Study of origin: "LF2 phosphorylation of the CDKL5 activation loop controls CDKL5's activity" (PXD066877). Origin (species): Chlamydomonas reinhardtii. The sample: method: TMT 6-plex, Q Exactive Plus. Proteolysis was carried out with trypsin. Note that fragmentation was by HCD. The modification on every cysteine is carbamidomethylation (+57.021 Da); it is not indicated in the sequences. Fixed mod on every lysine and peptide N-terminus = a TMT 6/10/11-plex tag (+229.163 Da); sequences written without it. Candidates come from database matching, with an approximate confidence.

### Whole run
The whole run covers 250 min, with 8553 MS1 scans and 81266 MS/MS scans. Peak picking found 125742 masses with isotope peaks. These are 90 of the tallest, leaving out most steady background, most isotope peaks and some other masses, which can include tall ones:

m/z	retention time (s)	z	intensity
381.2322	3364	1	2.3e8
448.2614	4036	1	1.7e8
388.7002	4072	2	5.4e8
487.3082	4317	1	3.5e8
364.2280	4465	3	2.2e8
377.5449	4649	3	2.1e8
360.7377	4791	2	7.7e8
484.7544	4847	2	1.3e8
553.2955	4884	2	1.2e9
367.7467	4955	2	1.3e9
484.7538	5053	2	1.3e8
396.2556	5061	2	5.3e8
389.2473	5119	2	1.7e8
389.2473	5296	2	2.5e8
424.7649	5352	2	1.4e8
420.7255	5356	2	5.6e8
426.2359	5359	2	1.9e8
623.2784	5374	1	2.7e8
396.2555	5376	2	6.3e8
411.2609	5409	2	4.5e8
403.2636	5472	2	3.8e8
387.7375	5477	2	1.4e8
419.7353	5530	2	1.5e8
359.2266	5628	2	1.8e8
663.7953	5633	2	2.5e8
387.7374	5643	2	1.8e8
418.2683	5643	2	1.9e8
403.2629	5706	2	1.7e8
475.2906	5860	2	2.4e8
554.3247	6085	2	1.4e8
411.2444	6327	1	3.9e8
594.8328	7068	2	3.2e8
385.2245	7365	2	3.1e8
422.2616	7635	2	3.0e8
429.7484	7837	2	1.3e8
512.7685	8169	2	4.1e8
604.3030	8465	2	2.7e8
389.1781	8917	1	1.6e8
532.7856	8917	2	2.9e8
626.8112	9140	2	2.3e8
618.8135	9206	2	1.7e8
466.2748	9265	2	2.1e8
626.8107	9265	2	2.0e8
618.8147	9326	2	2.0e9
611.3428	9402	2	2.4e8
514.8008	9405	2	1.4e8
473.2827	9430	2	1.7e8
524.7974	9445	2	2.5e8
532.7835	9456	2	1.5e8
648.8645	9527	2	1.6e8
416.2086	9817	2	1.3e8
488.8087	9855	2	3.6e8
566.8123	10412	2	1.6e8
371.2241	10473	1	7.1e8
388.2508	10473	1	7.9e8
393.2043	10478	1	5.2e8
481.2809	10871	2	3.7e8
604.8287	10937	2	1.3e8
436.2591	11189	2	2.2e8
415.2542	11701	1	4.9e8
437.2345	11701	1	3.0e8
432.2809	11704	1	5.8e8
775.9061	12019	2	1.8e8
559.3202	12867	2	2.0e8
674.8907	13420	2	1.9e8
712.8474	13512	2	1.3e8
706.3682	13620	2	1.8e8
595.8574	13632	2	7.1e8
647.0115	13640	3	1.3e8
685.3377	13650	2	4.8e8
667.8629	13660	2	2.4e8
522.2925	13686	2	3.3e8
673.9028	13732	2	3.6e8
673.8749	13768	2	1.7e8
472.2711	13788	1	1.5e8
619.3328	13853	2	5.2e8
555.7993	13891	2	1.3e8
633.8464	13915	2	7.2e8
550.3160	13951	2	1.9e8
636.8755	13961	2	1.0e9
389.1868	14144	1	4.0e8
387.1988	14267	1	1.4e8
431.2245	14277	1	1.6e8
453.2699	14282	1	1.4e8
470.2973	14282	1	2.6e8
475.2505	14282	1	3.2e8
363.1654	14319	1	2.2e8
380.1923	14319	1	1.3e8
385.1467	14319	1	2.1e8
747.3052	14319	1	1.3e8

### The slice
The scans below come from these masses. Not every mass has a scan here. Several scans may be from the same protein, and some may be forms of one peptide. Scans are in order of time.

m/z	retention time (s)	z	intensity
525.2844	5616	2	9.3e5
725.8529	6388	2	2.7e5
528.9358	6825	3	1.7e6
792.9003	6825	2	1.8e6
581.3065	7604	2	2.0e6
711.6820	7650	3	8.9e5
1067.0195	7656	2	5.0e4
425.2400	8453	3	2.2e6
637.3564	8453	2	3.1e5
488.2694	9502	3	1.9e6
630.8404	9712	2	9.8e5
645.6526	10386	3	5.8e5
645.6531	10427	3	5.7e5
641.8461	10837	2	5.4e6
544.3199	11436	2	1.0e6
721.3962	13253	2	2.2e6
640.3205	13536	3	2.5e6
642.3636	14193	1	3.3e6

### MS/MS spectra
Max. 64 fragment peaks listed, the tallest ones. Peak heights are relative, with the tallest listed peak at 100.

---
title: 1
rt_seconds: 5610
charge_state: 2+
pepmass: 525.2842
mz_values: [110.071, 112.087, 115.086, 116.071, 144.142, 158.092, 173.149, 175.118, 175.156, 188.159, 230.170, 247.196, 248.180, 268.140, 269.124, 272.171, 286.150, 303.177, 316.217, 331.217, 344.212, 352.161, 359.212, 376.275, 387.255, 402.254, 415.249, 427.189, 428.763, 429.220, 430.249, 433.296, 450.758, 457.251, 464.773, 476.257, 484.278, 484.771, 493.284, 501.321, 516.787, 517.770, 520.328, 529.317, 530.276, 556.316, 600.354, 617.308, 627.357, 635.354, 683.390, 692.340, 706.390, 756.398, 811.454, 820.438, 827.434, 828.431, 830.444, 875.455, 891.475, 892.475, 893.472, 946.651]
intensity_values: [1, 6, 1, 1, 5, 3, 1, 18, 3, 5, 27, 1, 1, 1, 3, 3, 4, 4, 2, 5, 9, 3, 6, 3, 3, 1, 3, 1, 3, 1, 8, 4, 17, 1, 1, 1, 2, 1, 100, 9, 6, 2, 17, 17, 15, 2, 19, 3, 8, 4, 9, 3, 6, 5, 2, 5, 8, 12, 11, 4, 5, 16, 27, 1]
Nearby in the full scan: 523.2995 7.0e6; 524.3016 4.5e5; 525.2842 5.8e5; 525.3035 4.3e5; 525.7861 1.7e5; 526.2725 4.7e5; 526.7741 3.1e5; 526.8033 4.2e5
Potential peptides:
1) EAVAM(ox)QR (0.80)
Annotation:
- imm(R-NH3), 112.087
- y1-NH3, 158.092
- y1, 175.118
- cleaved tag, 230.170
- y2-NH3, 286.150
- y2, 303.177
- a1, 331.217
- b1, 359.212
- a2, 402.254
- b2, 430.249
- y4-CH4SO, 457.251
- p-CH4SO^2, 493.284
- a3, 501.321
- b3, 529.317
- y5-CH4SO, 556.316
- b4, 600.354
- y6-CH4SO, 627.357
- b5-CH4SO, 683.390
- b6-CH4SO, 811.454
- b6, 875.455

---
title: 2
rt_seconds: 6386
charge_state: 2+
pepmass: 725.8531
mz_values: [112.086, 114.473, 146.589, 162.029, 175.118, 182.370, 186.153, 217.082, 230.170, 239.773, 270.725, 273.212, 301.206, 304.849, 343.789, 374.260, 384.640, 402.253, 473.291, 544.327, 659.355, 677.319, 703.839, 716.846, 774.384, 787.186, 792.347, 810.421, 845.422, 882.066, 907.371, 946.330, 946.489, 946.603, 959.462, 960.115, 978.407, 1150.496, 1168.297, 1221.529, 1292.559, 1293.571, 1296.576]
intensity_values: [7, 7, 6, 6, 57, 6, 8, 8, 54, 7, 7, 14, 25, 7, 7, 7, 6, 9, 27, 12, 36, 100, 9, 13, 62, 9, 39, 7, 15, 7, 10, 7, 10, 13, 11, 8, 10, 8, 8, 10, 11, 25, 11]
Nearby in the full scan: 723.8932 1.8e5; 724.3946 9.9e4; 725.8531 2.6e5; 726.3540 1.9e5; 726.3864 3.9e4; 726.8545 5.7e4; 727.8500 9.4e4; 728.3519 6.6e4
Potential peptides:
1) ATAADDANTSER (0.99)
Annotation:
- imm(R-NH3), 112.086
- y1, 175.118
- internal SE, 217.082
- cleaved tag, 230.170
- a1, 273.212
- b1, 301.206
- a2, 374.260
- b2, 402.253
- b3, 473.291
- b4, 544.327
- b5, 659.355
- y6, 677.319
- p-H2O^2, 716.846
- b6, 774.384
- y7, 792.347
- b7, 845.422
- y8, 907.371
- b8, 959.462
- y9, 978.407
- y11, 1150.496

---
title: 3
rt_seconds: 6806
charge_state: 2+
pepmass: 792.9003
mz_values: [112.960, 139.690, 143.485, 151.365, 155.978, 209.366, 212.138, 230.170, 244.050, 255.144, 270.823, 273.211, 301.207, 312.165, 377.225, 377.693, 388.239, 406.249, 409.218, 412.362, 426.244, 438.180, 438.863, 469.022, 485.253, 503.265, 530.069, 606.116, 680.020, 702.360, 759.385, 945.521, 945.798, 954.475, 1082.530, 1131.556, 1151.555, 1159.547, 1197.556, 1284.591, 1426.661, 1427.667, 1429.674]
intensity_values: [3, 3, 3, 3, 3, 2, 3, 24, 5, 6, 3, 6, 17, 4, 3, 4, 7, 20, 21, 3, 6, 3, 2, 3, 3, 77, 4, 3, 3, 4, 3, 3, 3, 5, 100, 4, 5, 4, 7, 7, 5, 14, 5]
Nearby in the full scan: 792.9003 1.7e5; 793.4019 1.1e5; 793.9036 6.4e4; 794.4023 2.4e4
Potential peptides:
1) ASDGAAGAQGGSPGPR (0.90)
Annotation:
- cleaved tag, 230.170
- y2-NH3, 255.144
- a1, 273.211
- b1, 301.207
- y3-NH3, 312.165
- b2, 388.239
- y4-NH3, 409.218
- y4, 426.244
- b3-H2O, 485.253
- b3, 503.265
- b6, 702.360
- b7, 759.385
- y11, 954.475
- y13, 1082.530
- a12, 1131.556
- b12, 1159.547
- y14, 1197.556
- y15, 1284.591

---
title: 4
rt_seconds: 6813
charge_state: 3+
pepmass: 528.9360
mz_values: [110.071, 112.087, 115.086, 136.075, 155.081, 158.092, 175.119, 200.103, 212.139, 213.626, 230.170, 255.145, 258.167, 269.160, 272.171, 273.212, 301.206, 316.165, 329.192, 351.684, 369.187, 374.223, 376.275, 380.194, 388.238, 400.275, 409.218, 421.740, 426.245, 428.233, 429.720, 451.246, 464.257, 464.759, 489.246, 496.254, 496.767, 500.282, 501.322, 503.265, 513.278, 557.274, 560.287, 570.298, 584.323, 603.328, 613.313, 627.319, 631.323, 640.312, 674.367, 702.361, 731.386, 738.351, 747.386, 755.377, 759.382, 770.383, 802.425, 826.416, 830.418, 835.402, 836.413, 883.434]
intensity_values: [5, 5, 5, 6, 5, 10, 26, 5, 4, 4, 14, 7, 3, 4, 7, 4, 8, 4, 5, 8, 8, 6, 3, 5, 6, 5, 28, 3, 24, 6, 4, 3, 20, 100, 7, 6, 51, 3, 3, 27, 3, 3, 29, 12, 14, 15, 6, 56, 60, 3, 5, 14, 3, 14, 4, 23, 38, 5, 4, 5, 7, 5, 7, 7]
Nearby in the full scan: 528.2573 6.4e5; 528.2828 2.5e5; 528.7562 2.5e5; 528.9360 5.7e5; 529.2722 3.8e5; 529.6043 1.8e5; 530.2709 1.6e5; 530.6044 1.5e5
Same neutral mass as scan 3, in a different charge state and at about the same time. The peaks in common include that scan's b1, b2, b3, b6, b7 and y4.
Potential peptides:
1) ASDGAAGAQGGSPGPR (0.99)
Annotation:
- imm(R-NH3), 112.087
- internal PG, 155.081
- y1-NH3, 158.092
- y1, 175.119
- internal AQ, 200.103
- y4^2, 213.626
- cleaved tag, 230.170
- y2-NH3, 255.145
- y2, 272.171
- a1, 273.212
- b1, 301.206
- y3, 329.192
- y8-H2O^2, 369.187
- b2, 388.238
- y4-NH3, 409.218
- y4, 426.245
- y5-NH3, 496.254
- b3, 503.265
- y5, 513.278
- b4, 560.287
- y6, 570.298
- a5, 603.328
- b5-H2O, 613.313
- y7, 627.319
- b5, 631.323
- a6, 674.367
- b6, 702.361
- a7, 731.386
- y8-NH3, 738.351
- y8, 755.377
- b7, 759.382
- a8, 802.425
- y9, 826.416
- b8, 830.418
- y10, 883.434

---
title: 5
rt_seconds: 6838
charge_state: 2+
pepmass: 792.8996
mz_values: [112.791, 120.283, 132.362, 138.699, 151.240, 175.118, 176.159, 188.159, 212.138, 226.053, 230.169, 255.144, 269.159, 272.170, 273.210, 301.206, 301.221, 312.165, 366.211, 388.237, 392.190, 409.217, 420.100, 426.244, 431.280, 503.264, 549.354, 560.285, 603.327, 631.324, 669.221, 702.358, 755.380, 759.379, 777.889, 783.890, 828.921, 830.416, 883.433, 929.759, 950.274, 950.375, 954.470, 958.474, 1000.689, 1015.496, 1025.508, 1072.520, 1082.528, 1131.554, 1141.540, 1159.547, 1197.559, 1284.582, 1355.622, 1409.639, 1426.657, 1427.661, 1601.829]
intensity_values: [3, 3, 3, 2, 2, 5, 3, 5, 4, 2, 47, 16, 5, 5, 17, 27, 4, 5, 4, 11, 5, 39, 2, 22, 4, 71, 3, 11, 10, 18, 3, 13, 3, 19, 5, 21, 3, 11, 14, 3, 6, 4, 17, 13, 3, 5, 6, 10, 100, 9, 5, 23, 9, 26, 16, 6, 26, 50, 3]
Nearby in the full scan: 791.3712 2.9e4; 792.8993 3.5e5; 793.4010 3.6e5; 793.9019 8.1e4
Same precursor as scan 3. Recurring here: scan 3's b6, b7, b12, y4, y11, y13, y14 and y15.
Potential peptides:
1) ASDGAAGAQGGSPGPR (0.99)
Annotation:
- y1, 175.118
- cleaved tag, 230.169
- y2-NH3, 255.144
- y2, 272.170
- a1, 273.210
- b1, 301.206
- y3-NH3, 312.165
- b2, 388.237
- y4-NH3, 409.217
- y4, 426.244
- b3, 503.264
- b4, 560.285
- a5, 603.327
- b5, 631.324
- b6, 702.358
- y8, 755.380
- b7, 759.379
- p-H2O^2, 783.890
- b8, 830.416
- y10, 883.433
- y11, 954.470
- b9, 958.474
- b10, 1015.496
- y12, 1025.508
- b11, 1072.520
- y13, 1082.528
- a12, 1131.554
- b12-H2O, 1141.540
- b12, 1159.547
- y14, 1197.559
- y15, 1284.582

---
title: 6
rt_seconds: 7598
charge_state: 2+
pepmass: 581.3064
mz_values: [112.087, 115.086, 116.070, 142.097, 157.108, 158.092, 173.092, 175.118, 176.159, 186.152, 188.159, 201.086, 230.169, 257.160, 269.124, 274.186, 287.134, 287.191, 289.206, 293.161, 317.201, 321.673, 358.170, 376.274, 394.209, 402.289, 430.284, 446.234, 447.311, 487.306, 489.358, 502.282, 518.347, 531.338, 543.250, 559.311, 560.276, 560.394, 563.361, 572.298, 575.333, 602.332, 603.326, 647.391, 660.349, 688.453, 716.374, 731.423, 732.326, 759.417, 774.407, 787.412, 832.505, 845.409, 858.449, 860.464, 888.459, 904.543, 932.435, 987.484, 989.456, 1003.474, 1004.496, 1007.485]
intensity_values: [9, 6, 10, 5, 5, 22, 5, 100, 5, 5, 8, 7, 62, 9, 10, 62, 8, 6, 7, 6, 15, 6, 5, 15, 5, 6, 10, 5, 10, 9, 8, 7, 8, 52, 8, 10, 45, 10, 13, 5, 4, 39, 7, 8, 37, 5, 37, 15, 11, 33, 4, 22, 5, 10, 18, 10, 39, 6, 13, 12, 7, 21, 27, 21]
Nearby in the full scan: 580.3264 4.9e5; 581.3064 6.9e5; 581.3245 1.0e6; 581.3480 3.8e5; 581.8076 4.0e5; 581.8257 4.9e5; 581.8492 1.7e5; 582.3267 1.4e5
Potential peptides:
1) SIGDNAAER (0.99)
Annotation:
- imm(R-NH3), 112.087
- y1-H2O, 157.108
- y1-NH3, 158.092
- y1, 175.118
- cleaved tag, 230.169
- y2-NH3, 287.134
- a1, 289.206
- b1, 317.201
- y3-NH3, 358.170
- a2, 402.289
- b2, 430.284
- y4, 446.234
- b3, 487.306
- y5-NH3, 543.250
- y5, 560.276
- p-H2O^2, 572.298
- b4, 602.332
- b5, 716.374
- y7, 732.326
- a6, 759.417
- b6, 787.412
- y8, 845.409
- b7, 858.449
- b8, 987.484

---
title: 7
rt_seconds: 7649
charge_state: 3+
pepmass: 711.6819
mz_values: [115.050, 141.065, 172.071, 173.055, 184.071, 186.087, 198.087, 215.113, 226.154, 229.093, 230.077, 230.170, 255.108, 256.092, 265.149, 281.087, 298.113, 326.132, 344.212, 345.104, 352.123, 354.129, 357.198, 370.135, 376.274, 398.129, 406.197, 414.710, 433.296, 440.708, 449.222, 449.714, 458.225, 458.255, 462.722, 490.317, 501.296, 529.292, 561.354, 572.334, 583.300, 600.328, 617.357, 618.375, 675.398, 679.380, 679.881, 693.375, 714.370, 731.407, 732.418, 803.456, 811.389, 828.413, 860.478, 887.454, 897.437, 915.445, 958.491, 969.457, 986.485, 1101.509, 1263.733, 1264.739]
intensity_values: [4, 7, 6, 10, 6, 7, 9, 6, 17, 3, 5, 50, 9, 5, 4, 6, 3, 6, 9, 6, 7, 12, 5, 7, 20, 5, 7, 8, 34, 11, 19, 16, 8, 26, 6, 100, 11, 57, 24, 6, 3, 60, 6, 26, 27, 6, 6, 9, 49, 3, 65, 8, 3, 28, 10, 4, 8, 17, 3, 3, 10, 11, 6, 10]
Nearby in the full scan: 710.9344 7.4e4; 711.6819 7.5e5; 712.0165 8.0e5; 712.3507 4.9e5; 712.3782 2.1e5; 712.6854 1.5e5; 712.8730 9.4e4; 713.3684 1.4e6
Potential peptides:
1) NNAANNSADGDGAGGGAGGK (0.99)
Annotation:
- internal GG, 115.050
- internal GGG, 172.071
- internal DG, 173.055
- internal NA, 186.087
- internal NN, 229.093
- internal GDG, 230.077
- cleaved tag, 230.170
- b1, 344.212
- internal DGDG, 345.104
- y1, 376.274
- y2, 433.296
- b2, 458.255
- y3, 490.317
- a3, 501.296
- b3, 529.292
- y4, 561.354
- a4, 572.334
- b4-NH3, 583.300
- b4, 600.328
- y5, 618.375
- y6, 675.398
- b5, 714.370
- y7, 732.418
- y8, 803.456
- b6-NH3, 811.389
- b6, 828.413
- y9, 860.478
- a7, 887.454
- b7-H2O, 897.437
- b7, 915.445
- a8, 958.491
- b8-NH3, 969.457
- b8, 986.485
- b9, 1101.509

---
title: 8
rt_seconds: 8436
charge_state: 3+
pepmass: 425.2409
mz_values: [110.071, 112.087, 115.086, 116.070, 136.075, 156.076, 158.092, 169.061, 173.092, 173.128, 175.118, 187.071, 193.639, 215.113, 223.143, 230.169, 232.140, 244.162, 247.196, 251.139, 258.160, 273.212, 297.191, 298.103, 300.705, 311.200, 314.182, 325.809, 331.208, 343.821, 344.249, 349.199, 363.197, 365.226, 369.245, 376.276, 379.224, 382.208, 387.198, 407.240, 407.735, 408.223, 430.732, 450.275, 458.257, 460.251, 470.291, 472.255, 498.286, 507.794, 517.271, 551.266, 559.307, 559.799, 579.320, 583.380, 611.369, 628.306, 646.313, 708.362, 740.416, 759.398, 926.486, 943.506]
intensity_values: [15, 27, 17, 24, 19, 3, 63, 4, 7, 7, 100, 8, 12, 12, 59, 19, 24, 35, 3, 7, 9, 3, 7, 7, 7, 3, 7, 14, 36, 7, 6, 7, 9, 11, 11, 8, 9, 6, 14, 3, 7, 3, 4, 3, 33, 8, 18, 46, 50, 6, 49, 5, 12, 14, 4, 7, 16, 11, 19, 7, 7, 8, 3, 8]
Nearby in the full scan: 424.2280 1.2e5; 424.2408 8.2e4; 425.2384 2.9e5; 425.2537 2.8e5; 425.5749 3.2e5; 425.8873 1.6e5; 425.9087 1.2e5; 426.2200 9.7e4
Potential peptides:
1) RELEGEVGR (0.99)
Annotation:
- imm(R-NH3), 112.087
- y1-NH3, 158.092
- internal EG-H2O, 169.061
- y1, 175.118
- internal EG, 187.071
- b1^2, 193.639
- y2-NH3, 215.113
- cleaved tag, 230.169
- y2, 232.140
- b2^2, 258.160
- y3-NH3, 314.182
- y3, 331.208
- b4^2, 379.224
- b5^2, 407.735
- y4, 460.251
- b6^2, 472.255
- b2-NH3, 498.286
- y5, 517.271
- b3-NH3, 611.369
- y6-H2O, 628.306
- y6, 646.313
- b4-NH3, 740.416
- y7, 759.398
- b6, 943.506

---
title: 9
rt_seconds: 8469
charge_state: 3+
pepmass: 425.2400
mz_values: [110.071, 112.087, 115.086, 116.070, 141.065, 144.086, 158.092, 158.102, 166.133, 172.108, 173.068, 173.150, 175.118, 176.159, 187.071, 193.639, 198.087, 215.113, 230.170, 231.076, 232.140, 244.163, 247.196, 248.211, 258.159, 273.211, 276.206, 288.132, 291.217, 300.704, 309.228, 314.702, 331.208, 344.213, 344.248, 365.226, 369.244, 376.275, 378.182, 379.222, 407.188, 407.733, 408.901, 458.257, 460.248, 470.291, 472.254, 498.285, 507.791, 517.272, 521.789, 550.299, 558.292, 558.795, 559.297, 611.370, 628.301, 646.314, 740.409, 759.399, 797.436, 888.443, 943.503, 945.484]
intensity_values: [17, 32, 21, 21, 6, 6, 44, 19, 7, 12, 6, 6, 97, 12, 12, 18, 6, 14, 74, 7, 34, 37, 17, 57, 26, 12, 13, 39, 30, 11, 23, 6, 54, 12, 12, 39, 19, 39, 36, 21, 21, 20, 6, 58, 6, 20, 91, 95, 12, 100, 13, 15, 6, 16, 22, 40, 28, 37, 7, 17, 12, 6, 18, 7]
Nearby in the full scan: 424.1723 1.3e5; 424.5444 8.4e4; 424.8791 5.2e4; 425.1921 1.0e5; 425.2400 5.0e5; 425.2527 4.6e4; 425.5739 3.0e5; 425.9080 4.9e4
Same precursor as scan 8. Recurring here: scan 8's b6^2, y1, y2, y3, y4, y5, y6 and y7.
Potential peptides:
1) RELEGEVGR (0.99)
Annotation:
- imm(R-NH3), 112.087
- y1-NH3, 158.092
- y1, 175.118
- internal EG, 187.071
- b1^2, 193.639
- y2-NH3, 215.113
- cleaved tag, 230.170
- y2, 232.140
- b2^2, 258.159
- b3^2, 314.702
- y3, 331.208
- b4^2, 379.222
- b5^2, 407.733
- y4, 460.248
- b6^2, 472.254
- b2-NH3, 498.285
- y5, 517.272
- b7^2, 521.789
- b8^2, 550.299
- b3-NH3, 611.370
- y6-H2O, 628.301
- y6, 646.314
- b4-NH3, 740.409
- y7, 759.399
- b5-NH3, 797.436
- y8, 888.443
- b6, 943.503

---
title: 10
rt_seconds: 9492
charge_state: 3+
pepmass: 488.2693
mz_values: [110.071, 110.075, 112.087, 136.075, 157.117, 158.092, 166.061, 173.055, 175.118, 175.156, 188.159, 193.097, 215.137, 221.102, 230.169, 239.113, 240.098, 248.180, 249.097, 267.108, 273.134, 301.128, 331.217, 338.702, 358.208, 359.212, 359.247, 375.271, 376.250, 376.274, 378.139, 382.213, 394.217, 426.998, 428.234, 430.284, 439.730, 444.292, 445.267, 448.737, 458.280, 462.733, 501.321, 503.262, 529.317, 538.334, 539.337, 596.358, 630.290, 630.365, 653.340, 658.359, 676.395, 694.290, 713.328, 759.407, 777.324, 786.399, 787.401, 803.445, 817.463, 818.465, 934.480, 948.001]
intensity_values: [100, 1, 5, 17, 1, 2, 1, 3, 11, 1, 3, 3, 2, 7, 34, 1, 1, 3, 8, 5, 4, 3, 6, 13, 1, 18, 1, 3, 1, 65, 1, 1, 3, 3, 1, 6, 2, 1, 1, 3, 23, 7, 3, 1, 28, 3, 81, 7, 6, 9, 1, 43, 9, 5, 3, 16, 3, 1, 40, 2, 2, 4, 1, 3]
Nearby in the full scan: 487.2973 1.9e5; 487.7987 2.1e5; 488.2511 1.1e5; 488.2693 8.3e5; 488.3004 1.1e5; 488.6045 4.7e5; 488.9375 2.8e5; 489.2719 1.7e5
Potential peptides:
1) EVAEEHYK (0.99)
Annotation:
- imm(H), 110.071
- imm(Y), 136.075
- cleaved tag, 230.169
- internal EH-CO, 239.113
- internal EH-H2O, 249.097
- internal EH, 267.108
- internal HY-CO, 273.134
- internal HY, 301.128
- a1, 331.217
- y3^2, 338.702
- b1, 359.212
- y1-NH3, 359.247
- y1, 376.274
- y4-H2O^2, 394.217
- a2, 430.284
- b2, 458.280
- b6^2, 462.733
- a3, 501.321
- y6^2, 503.262
- b3, 529.317
- y2, 539.337
- a4, 630.365
- b4, 658.359
- y3, 676.395
- a5, 759.407
- b5, 787.401
- y5, 934.480

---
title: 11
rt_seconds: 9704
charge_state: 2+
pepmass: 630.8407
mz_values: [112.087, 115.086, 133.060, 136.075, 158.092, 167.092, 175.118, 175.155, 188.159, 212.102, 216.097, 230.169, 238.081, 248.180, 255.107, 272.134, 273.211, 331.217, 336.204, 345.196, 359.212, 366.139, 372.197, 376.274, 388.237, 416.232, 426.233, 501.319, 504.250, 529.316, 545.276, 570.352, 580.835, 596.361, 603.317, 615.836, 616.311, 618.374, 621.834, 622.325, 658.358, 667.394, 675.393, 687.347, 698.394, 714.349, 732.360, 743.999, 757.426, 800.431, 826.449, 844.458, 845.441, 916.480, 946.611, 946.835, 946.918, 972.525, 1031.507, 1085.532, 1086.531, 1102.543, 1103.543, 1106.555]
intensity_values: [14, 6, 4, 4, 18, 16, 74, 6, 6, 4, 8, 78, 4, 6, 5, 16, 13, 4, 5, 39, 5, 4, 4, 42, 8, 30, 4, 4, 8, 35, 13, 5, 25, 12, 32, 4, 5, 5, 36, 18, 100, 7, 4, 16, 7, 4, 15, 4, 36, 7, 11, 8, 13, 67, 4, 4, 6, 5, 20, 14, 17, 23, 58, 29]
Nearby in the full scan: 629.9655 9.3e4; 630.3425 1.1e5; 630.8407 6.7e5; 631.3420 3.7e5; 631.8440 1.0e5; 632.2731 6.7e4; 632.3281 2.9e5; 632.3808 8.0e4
Potential peptides:
1) DALEVSQNR (0.99)
Annotation:
- imm(R-NH3), 112.087
- y1-NH3, 158.092
- y1, 175.118
- internal SQ, 216.097
- cleaved tag, 230.169
- y2-NH3, 272.134
- b1, 345.196
- a2, 388.237
- b2, 416.232
- a3, 501.319
- y4, 504.250
- b3, 529.316
- y5, 603.317
- p-H2O^2, 621.834
- p-NH3^2, 622.325
- b4, 658.358
- y6-H2O, 714.349
- y6, 732.360
- b5, 757.426
- b6-H2O, 826.449
- b6, 844.458
- y7, 845.441
- y8, 916.480

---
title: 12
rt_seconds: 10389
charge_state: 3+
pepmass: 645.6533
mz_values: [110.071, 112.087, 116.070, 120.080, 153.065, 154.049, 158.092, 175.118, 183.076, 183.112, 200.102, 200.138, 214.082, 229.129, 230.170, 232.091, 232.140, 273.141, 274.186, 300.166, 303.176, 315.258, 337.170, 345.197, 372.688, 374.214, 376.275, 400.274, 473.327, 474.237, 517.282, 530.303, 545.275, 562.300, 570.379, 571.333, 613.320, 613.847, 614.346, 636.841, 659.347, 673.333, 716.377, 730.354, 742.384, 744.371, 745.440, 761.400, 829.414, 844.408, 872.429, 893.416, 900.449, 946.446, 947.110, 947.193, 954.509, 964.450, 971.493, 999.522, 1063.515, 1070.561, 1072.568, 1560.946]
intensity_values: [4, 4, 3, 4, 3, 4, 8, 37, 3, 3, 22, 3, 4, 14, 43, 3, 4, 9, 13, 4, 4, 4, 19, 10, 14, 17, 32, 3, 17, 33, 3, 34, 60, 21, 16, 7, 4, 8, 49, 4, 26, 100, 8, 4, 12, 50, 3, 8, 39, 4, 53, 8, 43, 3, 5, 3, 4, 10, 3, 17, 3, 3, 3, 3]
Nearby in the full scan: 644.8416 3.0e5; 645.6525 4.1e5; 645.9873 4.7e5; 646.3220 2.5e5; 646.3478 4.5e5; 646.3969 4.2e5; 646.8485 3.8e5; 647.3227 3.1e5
Potential peptides:
1) DEAQAQVASM(ox)EGVAQR (0.99)
Annotation:
- imm(R-NH3), 112.087
- y1-NH3, 158.092
- y1, 175.118
- internal AQ, 200.102
- cleaved tag, 230.170
- y2, 303.176
- b1, 345.197
- y3, 374.214
- b2, 474.237
- a3, 517.282
- y5, 530.303
- b3, 545.275
- y6, 659.347
- b4, 673.333
- a5, 716.377
- y7-CH4SO, 742.384
- b5, 744.371
- y8-CH4SO, 829.414
- b6, 872.429
- y8, 893.416
- y9-CH4SO, 900.449
- y9-H2O, 946.446
- y9, 964.450
- b7, 971.493
- y10-CH4SO, 999.522
- y10, 1063.515

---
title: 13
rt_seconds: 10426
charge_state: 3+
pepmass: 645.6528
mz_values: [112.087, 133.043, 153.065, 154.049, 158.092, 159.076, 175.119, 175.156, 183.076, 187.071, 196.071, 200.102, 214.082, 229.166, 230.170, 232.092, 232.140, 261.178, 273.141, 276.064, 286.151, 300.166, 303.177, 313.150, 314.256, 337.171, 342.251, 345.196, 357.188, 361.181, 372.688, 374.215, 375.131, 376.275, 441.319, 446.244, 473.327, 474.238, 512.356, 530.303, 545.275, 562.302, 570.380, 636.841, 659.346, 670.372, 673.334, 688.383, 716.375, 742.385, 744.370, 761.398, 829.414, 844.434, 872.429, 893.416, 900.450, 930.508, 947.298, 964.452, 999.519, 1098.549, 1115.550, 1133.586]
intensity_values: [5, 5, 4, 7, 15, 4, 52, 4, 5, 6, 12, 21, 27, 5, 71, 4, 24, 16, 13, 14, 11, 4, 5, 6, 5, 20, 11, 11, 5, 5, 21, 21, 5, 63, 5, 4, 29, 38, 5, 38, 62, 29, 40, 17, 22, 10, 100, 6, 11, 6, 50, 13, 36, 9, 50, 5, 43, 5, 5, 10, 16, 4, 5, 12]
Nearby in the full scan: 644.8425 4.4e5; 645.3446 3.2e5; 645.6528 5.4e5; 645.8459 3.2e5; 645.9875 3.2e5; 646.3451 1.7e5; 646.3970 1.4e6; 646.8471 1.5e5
The same precursor as scan 12. The peaks in common include that scan's b6, y1, y2, y3, y5, y6, y8 and y9.
Potential peptides:
1) DEAQAQVASM(ox)EGVAQR (0.99)
Annotation:
- imm(R-NH3), 112.087
- y1-NH3, 158.092
- internal AS, 159.076
- y1, 175.119
- internal EG, 187.071
- internal AQ, 200.102
- cleaved tag, 230.170
- y2-NH3, 286.151
- y2, 303.177
- b1, 345.196
- y3-NH3, 357.188
- y3, 374.215
- a2, 446.244
- b2, 474.238
- y5, 530.303
- b3, 545.275
- y6, 659.346
- b4, 673.334
- a5, 716.375
- y7-CH4SO, 742.385
- b5, 744.370
- y8-CH4SO, 829.414
- a6, 844.434
- b6, 872.429
- y8, 893.416
- y9-CH4SO, 900.450
- y9, 964.452
- y10-CH4SO, 999.519

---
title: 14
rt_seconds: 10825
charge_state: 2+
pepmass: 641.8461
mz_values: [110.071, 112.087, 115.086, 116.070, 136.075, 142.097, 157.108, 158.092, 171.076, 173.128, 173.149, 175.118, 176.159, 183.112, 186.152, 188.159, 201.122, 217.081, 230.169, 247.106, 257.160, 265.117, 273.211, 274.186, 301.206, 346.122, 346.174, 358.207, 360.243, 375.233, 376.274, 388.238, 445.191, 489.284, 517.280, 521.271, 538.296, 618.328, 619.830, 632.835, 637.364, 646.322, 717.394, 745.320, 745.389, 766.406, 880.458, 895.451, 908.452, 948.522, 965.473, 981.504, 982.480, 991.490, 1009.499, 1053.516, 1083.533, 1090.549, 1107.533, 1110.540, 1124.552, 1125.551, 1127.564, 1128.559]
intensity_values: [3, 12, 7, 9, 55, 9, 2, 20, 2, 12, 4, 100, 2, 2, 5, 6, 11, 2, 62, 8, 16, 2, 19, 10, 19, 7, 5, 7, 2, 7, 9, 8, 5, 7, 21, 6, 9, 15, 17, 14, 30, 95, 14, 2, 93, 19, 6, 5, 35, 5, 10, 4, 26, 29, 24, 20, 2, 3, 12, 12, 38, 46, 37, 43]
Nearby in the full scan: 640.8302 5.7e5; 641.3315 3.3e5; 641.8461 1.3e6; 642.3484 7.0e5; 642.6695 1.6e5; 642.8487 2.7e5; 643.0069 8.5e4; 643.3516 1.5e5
Potential peptides:
1) ASEEVYTVR (0.99)
Annotation:
- imm(R-NH3), 112.087
- imm(Y), 136.075
- y1-H2O, 157.108
- y1-NH3, 158.092
- internal TV-CO, 173.128
- y1, 175.118
- internal TV-H2O, 183.112
- internal TV, 201.122
- internal SE, 217.081
- cleaved tag, 230.169
- internal YT-H2O, 247.106
- y2-NH3, 257.160
- internal YT, 265.117
- a1, 273.211
- y2, 274.186
- b1, 301.206
- internal SEE, 346.122
- y3-NH3, 358.207
- a2, 360.243
- y3, 375.233
- b2, 388.238
- internal SEEV, 445.191
- a3, 489.284
- b3, 517.280
- y4-NH3, 521.271
- y4, 538.296
- a4, 618.328
- p-H2O^2, 632.835
- y5, 637.364
- b4, 646.322
- a5, 717.394
- b5, 745.389
- y6, 766.406
- a6, 880.458
- y7, 895.451
- b6, 908.452
- a7, 981.504
- y8, 982.480
- b7-H2O, 991.490
- b7, 1009.499
- b8-H2O, 1090.549

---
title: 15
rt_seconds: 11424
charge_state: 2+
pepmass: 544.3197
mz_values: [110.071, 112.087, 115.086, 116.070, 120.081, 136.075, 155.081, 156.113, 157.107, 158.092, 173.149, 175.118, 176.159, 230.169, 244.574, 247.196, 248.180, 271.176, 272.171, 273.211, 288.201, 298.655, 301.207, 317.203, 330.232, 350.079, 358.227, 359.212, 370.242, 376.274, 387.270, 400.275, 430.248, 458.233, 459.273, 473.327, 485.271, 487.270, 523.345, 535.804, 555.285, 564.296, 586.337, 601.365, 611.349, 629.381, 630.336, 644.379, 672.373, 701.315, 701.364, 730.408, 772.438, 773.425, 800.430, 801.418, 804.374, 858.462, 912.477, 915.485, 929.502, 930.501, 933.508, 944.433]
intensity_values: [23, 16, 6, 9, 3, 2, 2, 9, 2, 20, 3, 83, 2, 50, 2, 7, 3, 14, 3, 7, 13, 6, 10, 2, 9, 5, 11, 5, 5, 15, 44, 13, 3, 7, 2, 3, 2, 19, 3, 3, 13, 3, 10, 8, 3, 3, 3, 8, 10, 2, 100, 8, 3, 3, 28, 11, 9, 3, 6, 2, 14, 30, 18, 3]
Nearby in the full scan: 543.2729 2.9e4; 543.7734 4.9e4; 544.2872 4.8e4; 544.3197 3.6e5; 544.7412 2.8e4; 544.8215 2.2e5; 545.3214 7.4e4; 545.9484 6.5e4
Potential peptides:
1) QEVDVLR (0.99)
Annotation:
- imm(R-NH3), 112.087
- y1-H2O, 157.107
- y1-NH3, 158.092
- y1, 175.118
- cleaved tag, 230.169
- y2-NH3, 271.176
- y2, 288.201
- a1, 330.232
- b1, 358.227
- y3-NH3, 370.242
- y3, 387.270
- a2, 459.273
- y4-NH3, 485.271
- b2, 487.270
- p-NH3^2, 535.804
- b3, 586.337
- y5, 601.365
- b4, 701.364
- y6, 730.408
- a5, 772.438
- b5, 800.430

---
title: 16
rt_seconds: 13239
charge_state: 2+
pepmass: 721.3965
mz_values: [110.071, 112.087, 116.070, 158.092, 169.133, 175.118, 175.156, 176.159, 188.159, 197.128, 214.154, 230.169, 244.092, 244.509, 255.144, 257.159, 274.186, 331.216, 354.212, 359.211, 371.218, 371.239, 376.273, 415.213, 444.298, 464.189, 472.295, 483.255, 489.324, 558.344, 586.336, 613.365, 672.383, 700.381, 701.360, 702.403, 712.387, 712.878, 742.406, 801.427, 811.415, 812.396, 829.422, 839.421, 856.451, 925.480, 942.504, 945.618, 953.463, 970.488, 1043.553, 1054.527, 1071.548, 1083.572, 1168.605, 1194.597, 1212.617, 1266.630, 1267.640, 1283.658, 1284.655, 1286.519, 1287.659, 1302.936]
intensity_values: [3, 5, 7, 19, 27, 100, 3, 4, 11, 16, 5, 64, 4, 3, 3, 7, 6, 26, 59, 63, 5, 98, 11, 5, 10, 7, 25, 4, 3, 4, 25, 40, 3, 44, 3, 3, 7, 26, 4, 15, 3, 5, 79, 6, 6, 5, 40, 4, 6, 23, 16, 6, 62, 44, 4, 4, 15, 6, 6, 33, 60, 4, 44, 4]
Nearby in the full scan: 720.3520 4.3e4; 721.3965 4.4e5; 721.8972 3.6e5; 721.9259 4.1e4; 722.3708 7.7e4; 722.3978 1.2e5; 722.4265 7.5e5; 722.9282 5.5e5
Potential peptides:
1) ELNNELEPVR (0.99)
Annotation:
- imm(R-NH3), 112.087
- y1-NH3, 158.092
- internal PV-CO, 169.133
- y1, 175.118
- internal PV, 197.128
- cleaved tag, 230.169
- internal NE, 244.092
- y2-NH3, 257.159
- y2, 274.186
- a1, 331.216
- y3-NH3, 354.212
- b1, 359.211
- y3, 371.239
- a2, 444.298
- b2, 472.295
- y4-NH3, 483.255
- a3, 558.344
- b3, 586.336
- y5, 613.365
- a4, 672.383
- b4, 700.381
- p-H2O^2, 712.387
- p-NH3^2, 712.878
- y6, 742.406
- a5, 801.427
- b5-H2O, 811.415
- b5-NH3, 812.396
- b5, 829.422
- y7-NH3, 839.421
- y7, 856.451
- b6-NH3, 925.480
- b6, 942.504
- y8-NH3, 953.463
- y8, 970.488
- a7, 1043.553
- b7-NH3, 1054.527
- b7, 1071.548
- y9, 1083.572
- b8, 1168.605

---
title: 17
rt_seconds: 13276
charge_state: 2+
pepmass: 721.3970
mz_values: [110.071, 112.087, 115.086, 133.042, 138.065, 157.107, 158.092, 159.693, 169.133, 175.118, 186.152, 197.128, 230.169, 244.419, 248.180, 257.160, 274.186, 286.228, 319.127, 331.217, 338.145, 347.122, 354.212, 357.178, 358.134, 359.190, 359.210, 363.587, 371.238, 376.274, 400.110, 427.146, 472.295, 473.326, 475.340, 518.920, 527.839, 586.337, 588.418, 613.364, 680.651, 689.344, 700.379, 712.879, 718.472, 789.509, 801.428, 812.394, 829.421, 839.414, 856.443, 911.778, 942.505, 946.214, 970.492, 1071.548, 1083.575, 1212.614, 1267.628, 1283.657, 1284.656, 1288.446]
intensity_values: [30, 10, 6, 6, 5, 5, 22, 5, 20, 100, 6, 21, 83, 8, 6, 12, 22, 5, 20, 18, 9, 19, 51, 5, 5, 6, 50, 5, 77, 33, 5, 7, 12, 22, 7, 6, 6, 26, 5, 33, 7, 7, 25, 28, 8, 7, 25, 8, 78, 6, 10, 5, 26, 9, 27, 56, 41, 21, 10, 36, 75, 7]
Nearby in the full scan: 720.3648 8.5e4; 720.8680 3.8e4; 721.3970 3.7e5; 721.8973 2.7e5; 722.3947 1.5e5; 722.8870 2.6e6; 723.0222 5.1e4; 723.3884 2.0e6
Same precursor as scan 16. Shared peaks include that scan's b7, y1, y2, y3, y5, y7, y8 and y9.
Potential peptides:
1) ELNNELEPVR (0.99)
Annotation:
- imm(R-NH3), 112.087
- y1-H2O, 157.107
- y1-NH3, 158.092
- internal PV-CO, 169.133
- y1, 175.118
- internal PV, 197.128
- cleaved tag, 230.169
- y2-NH3, 257.160
- y2, 274.186
- a1, 331.217
- y3-NH3, 354.212
- internal NNE, 358.134
- b1, 359.210
- y3, 371.238
- b2, 472.295
- b3, 586.337
- y5, 613.364
- b4, 700.379
- p-NH3^2, 712.879
- a5, 801.428
- b5-NH3, 812.394
- b5, 829.421
- y7-NH3, 839.414
- y7, 856.443
- b6, 942.505
- y8, 970.492
- b7, 1071.548
- y9, 1083.575

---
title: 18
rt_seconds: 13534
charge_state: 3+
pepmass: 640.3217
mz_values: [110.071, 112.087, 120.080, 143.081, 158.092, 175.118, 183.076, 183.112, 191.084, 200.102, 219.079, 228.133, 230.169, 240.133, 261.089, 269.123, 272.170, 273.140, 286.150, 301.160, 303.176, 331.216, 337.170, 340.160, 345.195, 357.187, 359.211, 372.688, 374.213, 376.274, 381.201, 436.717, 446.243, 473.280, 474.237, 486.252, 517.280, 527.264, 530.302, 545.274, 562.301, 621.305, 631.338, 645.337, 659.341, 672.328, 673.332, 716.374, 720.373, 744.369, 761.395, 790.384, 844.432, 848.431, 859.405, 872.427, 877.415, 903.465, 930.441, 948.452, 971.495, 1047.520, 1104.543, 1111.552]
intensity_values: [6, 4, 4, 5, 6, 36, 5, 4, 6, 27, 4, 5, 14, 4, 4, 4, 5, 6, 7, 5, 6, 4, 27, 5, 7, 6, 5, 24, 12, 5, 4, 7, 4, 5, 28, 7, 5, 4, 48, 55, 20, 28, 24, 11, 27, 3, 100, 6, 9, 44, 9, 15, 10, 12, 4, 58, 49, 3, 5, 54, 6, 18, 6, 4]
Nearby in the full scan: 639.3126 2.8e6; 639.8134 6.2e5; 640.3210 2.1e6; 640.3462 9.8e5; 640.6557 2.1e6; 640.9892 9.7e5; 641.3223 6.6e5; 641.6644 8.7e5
Against scan 13, the neutral mass is about 15.99 Da lighter. Shared peaks include that scan's b4, b5, b6, y1, y2, y3, y5 and y6. Shifted by that mass: scan 13's y8 to 877.415, y9 to 948.452.
Potential peptides:
1) DEAQAQVASMEGVAQR (0.99)
Annotation:
- imm(R-NH3), 112.087
- y1-NH3, 158.092
- y1, 175.118
- internal SM-CO, 191.084
- internal AQ, 200.102
- internal SM, 219.079
- internal QV, 228.133
- cleaved tag, 230.169
- internal ME, 261.089
- y2-NH3, 286.150
- y2, 303.176
- b1, 345.195
- y3-NH3, 357.187
- y3, 374.213
- a2, 446.243
- y4, 473.280
- b2, 474.237
- a3, 517.280
- b3-H2O, 527.264
- y5, 530.302
- b3, 545.274
- a4, 645.337
- y6, 659.341
- b4, 673.332
- a5, 716.374
- b5, 744.369
- y7, 790.384
- a6, 844.432
- y8-H2O, 859.405
- b6, 872.427
- y8, 877.415
- y9-H2O, 930.441
- y9, 948.452
- b7, 971.495
- y10, 1047.520
- b9-H2O, 1111.552

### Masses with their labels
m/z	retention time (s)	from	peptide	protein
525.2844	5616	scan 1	EAVAM(ox)QR (uncertain)	protein-serine/threonine phosphatase (A0A2K3DAN5), if the peptide is right
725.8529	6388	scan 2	ATAADDANTSER	Uncharacterized protein (A0A2K3DRH4)
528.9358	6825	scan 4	ASDGAAGAQGGSPGPR	Uncharacterized protein (A0A2K3DRH4)
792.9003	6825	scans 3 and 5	ASDGAAGAQGGSPGPR	Uncharacterized protein (A0A2K3DRH4)
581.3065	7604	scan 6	SIGDNAAER	protein-serine/threonine phosphatase (A0A2K3DAN5)
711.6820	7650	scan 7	NNAANNSADGDGAGGGAGGK	Uncharacterized protein (A0A2K3DRH4)
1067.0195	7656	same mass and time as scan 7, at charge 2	NNAANNSADGDGAGGGAGGK	Uncharacterized protein (A0A2K3DRH4)
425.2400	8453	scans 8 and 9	RELEGEVGR	Uncharacterized protein (A0A2K3DRH4)
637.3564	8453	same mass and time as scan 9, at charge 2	RELEGEVGR	Uncharacterized protein (A0A2K3DRH4)
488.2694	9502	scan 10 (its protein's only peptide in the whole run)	EVAEEHYK	Nucleoside diphosphate kinase (A0A2K3DJF1) (rests on one peptide)
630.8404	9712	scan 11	DALEVSQNR	Protein kinase domain-containing protein (A0A2K3CXA7)
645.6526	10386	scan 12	DEAQAQVASM(ox)EGVAQR	Uncharacterized protein (A0A2K3DRH4)
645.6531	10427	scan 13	DEAQAQVASM(ox)EGVAQR	Uncharacterized protein (A0A2K3DRH4)
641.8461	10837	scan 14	ASEEVYTVR	protein-serine/threonine phosphatase (A0A2K3DAN5)
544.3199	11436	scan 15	QEVDVLR	Uncharacterized protein (A0A2K3DRH4)
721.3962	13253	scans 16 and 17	ELNNELEPVR	Uncharacterized protein (A0A2K3DRH4)
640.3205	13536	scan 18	DEAQAQVASMEGVAQR	Uncharacterized protein (A0A2K3DRH4)
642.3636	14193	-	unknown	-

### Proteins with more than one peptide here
- Scans 2, 3, 4, 5, 7, 8, 9, 12, 13, 15, 16, 17 and 18: 7 peptides of Uncharacterized protein (CHLRE_06g308000v5, A0A2K3DRH4). These scans cover residues 660-679, 1047-1055, 1058-1064, 1072-1083, 1301-1310, 1314-1329 and 1622-1637 of its 1989 residues.
- Scans 6 and 14: 2 peptides of protein-serine/threonine phosphatase (CHLRE_10g443550v5, A0A2K3DAN5). These scans cover residues 273-281 and 787-795 of its 1072 residues. Scan 1 may belong here too.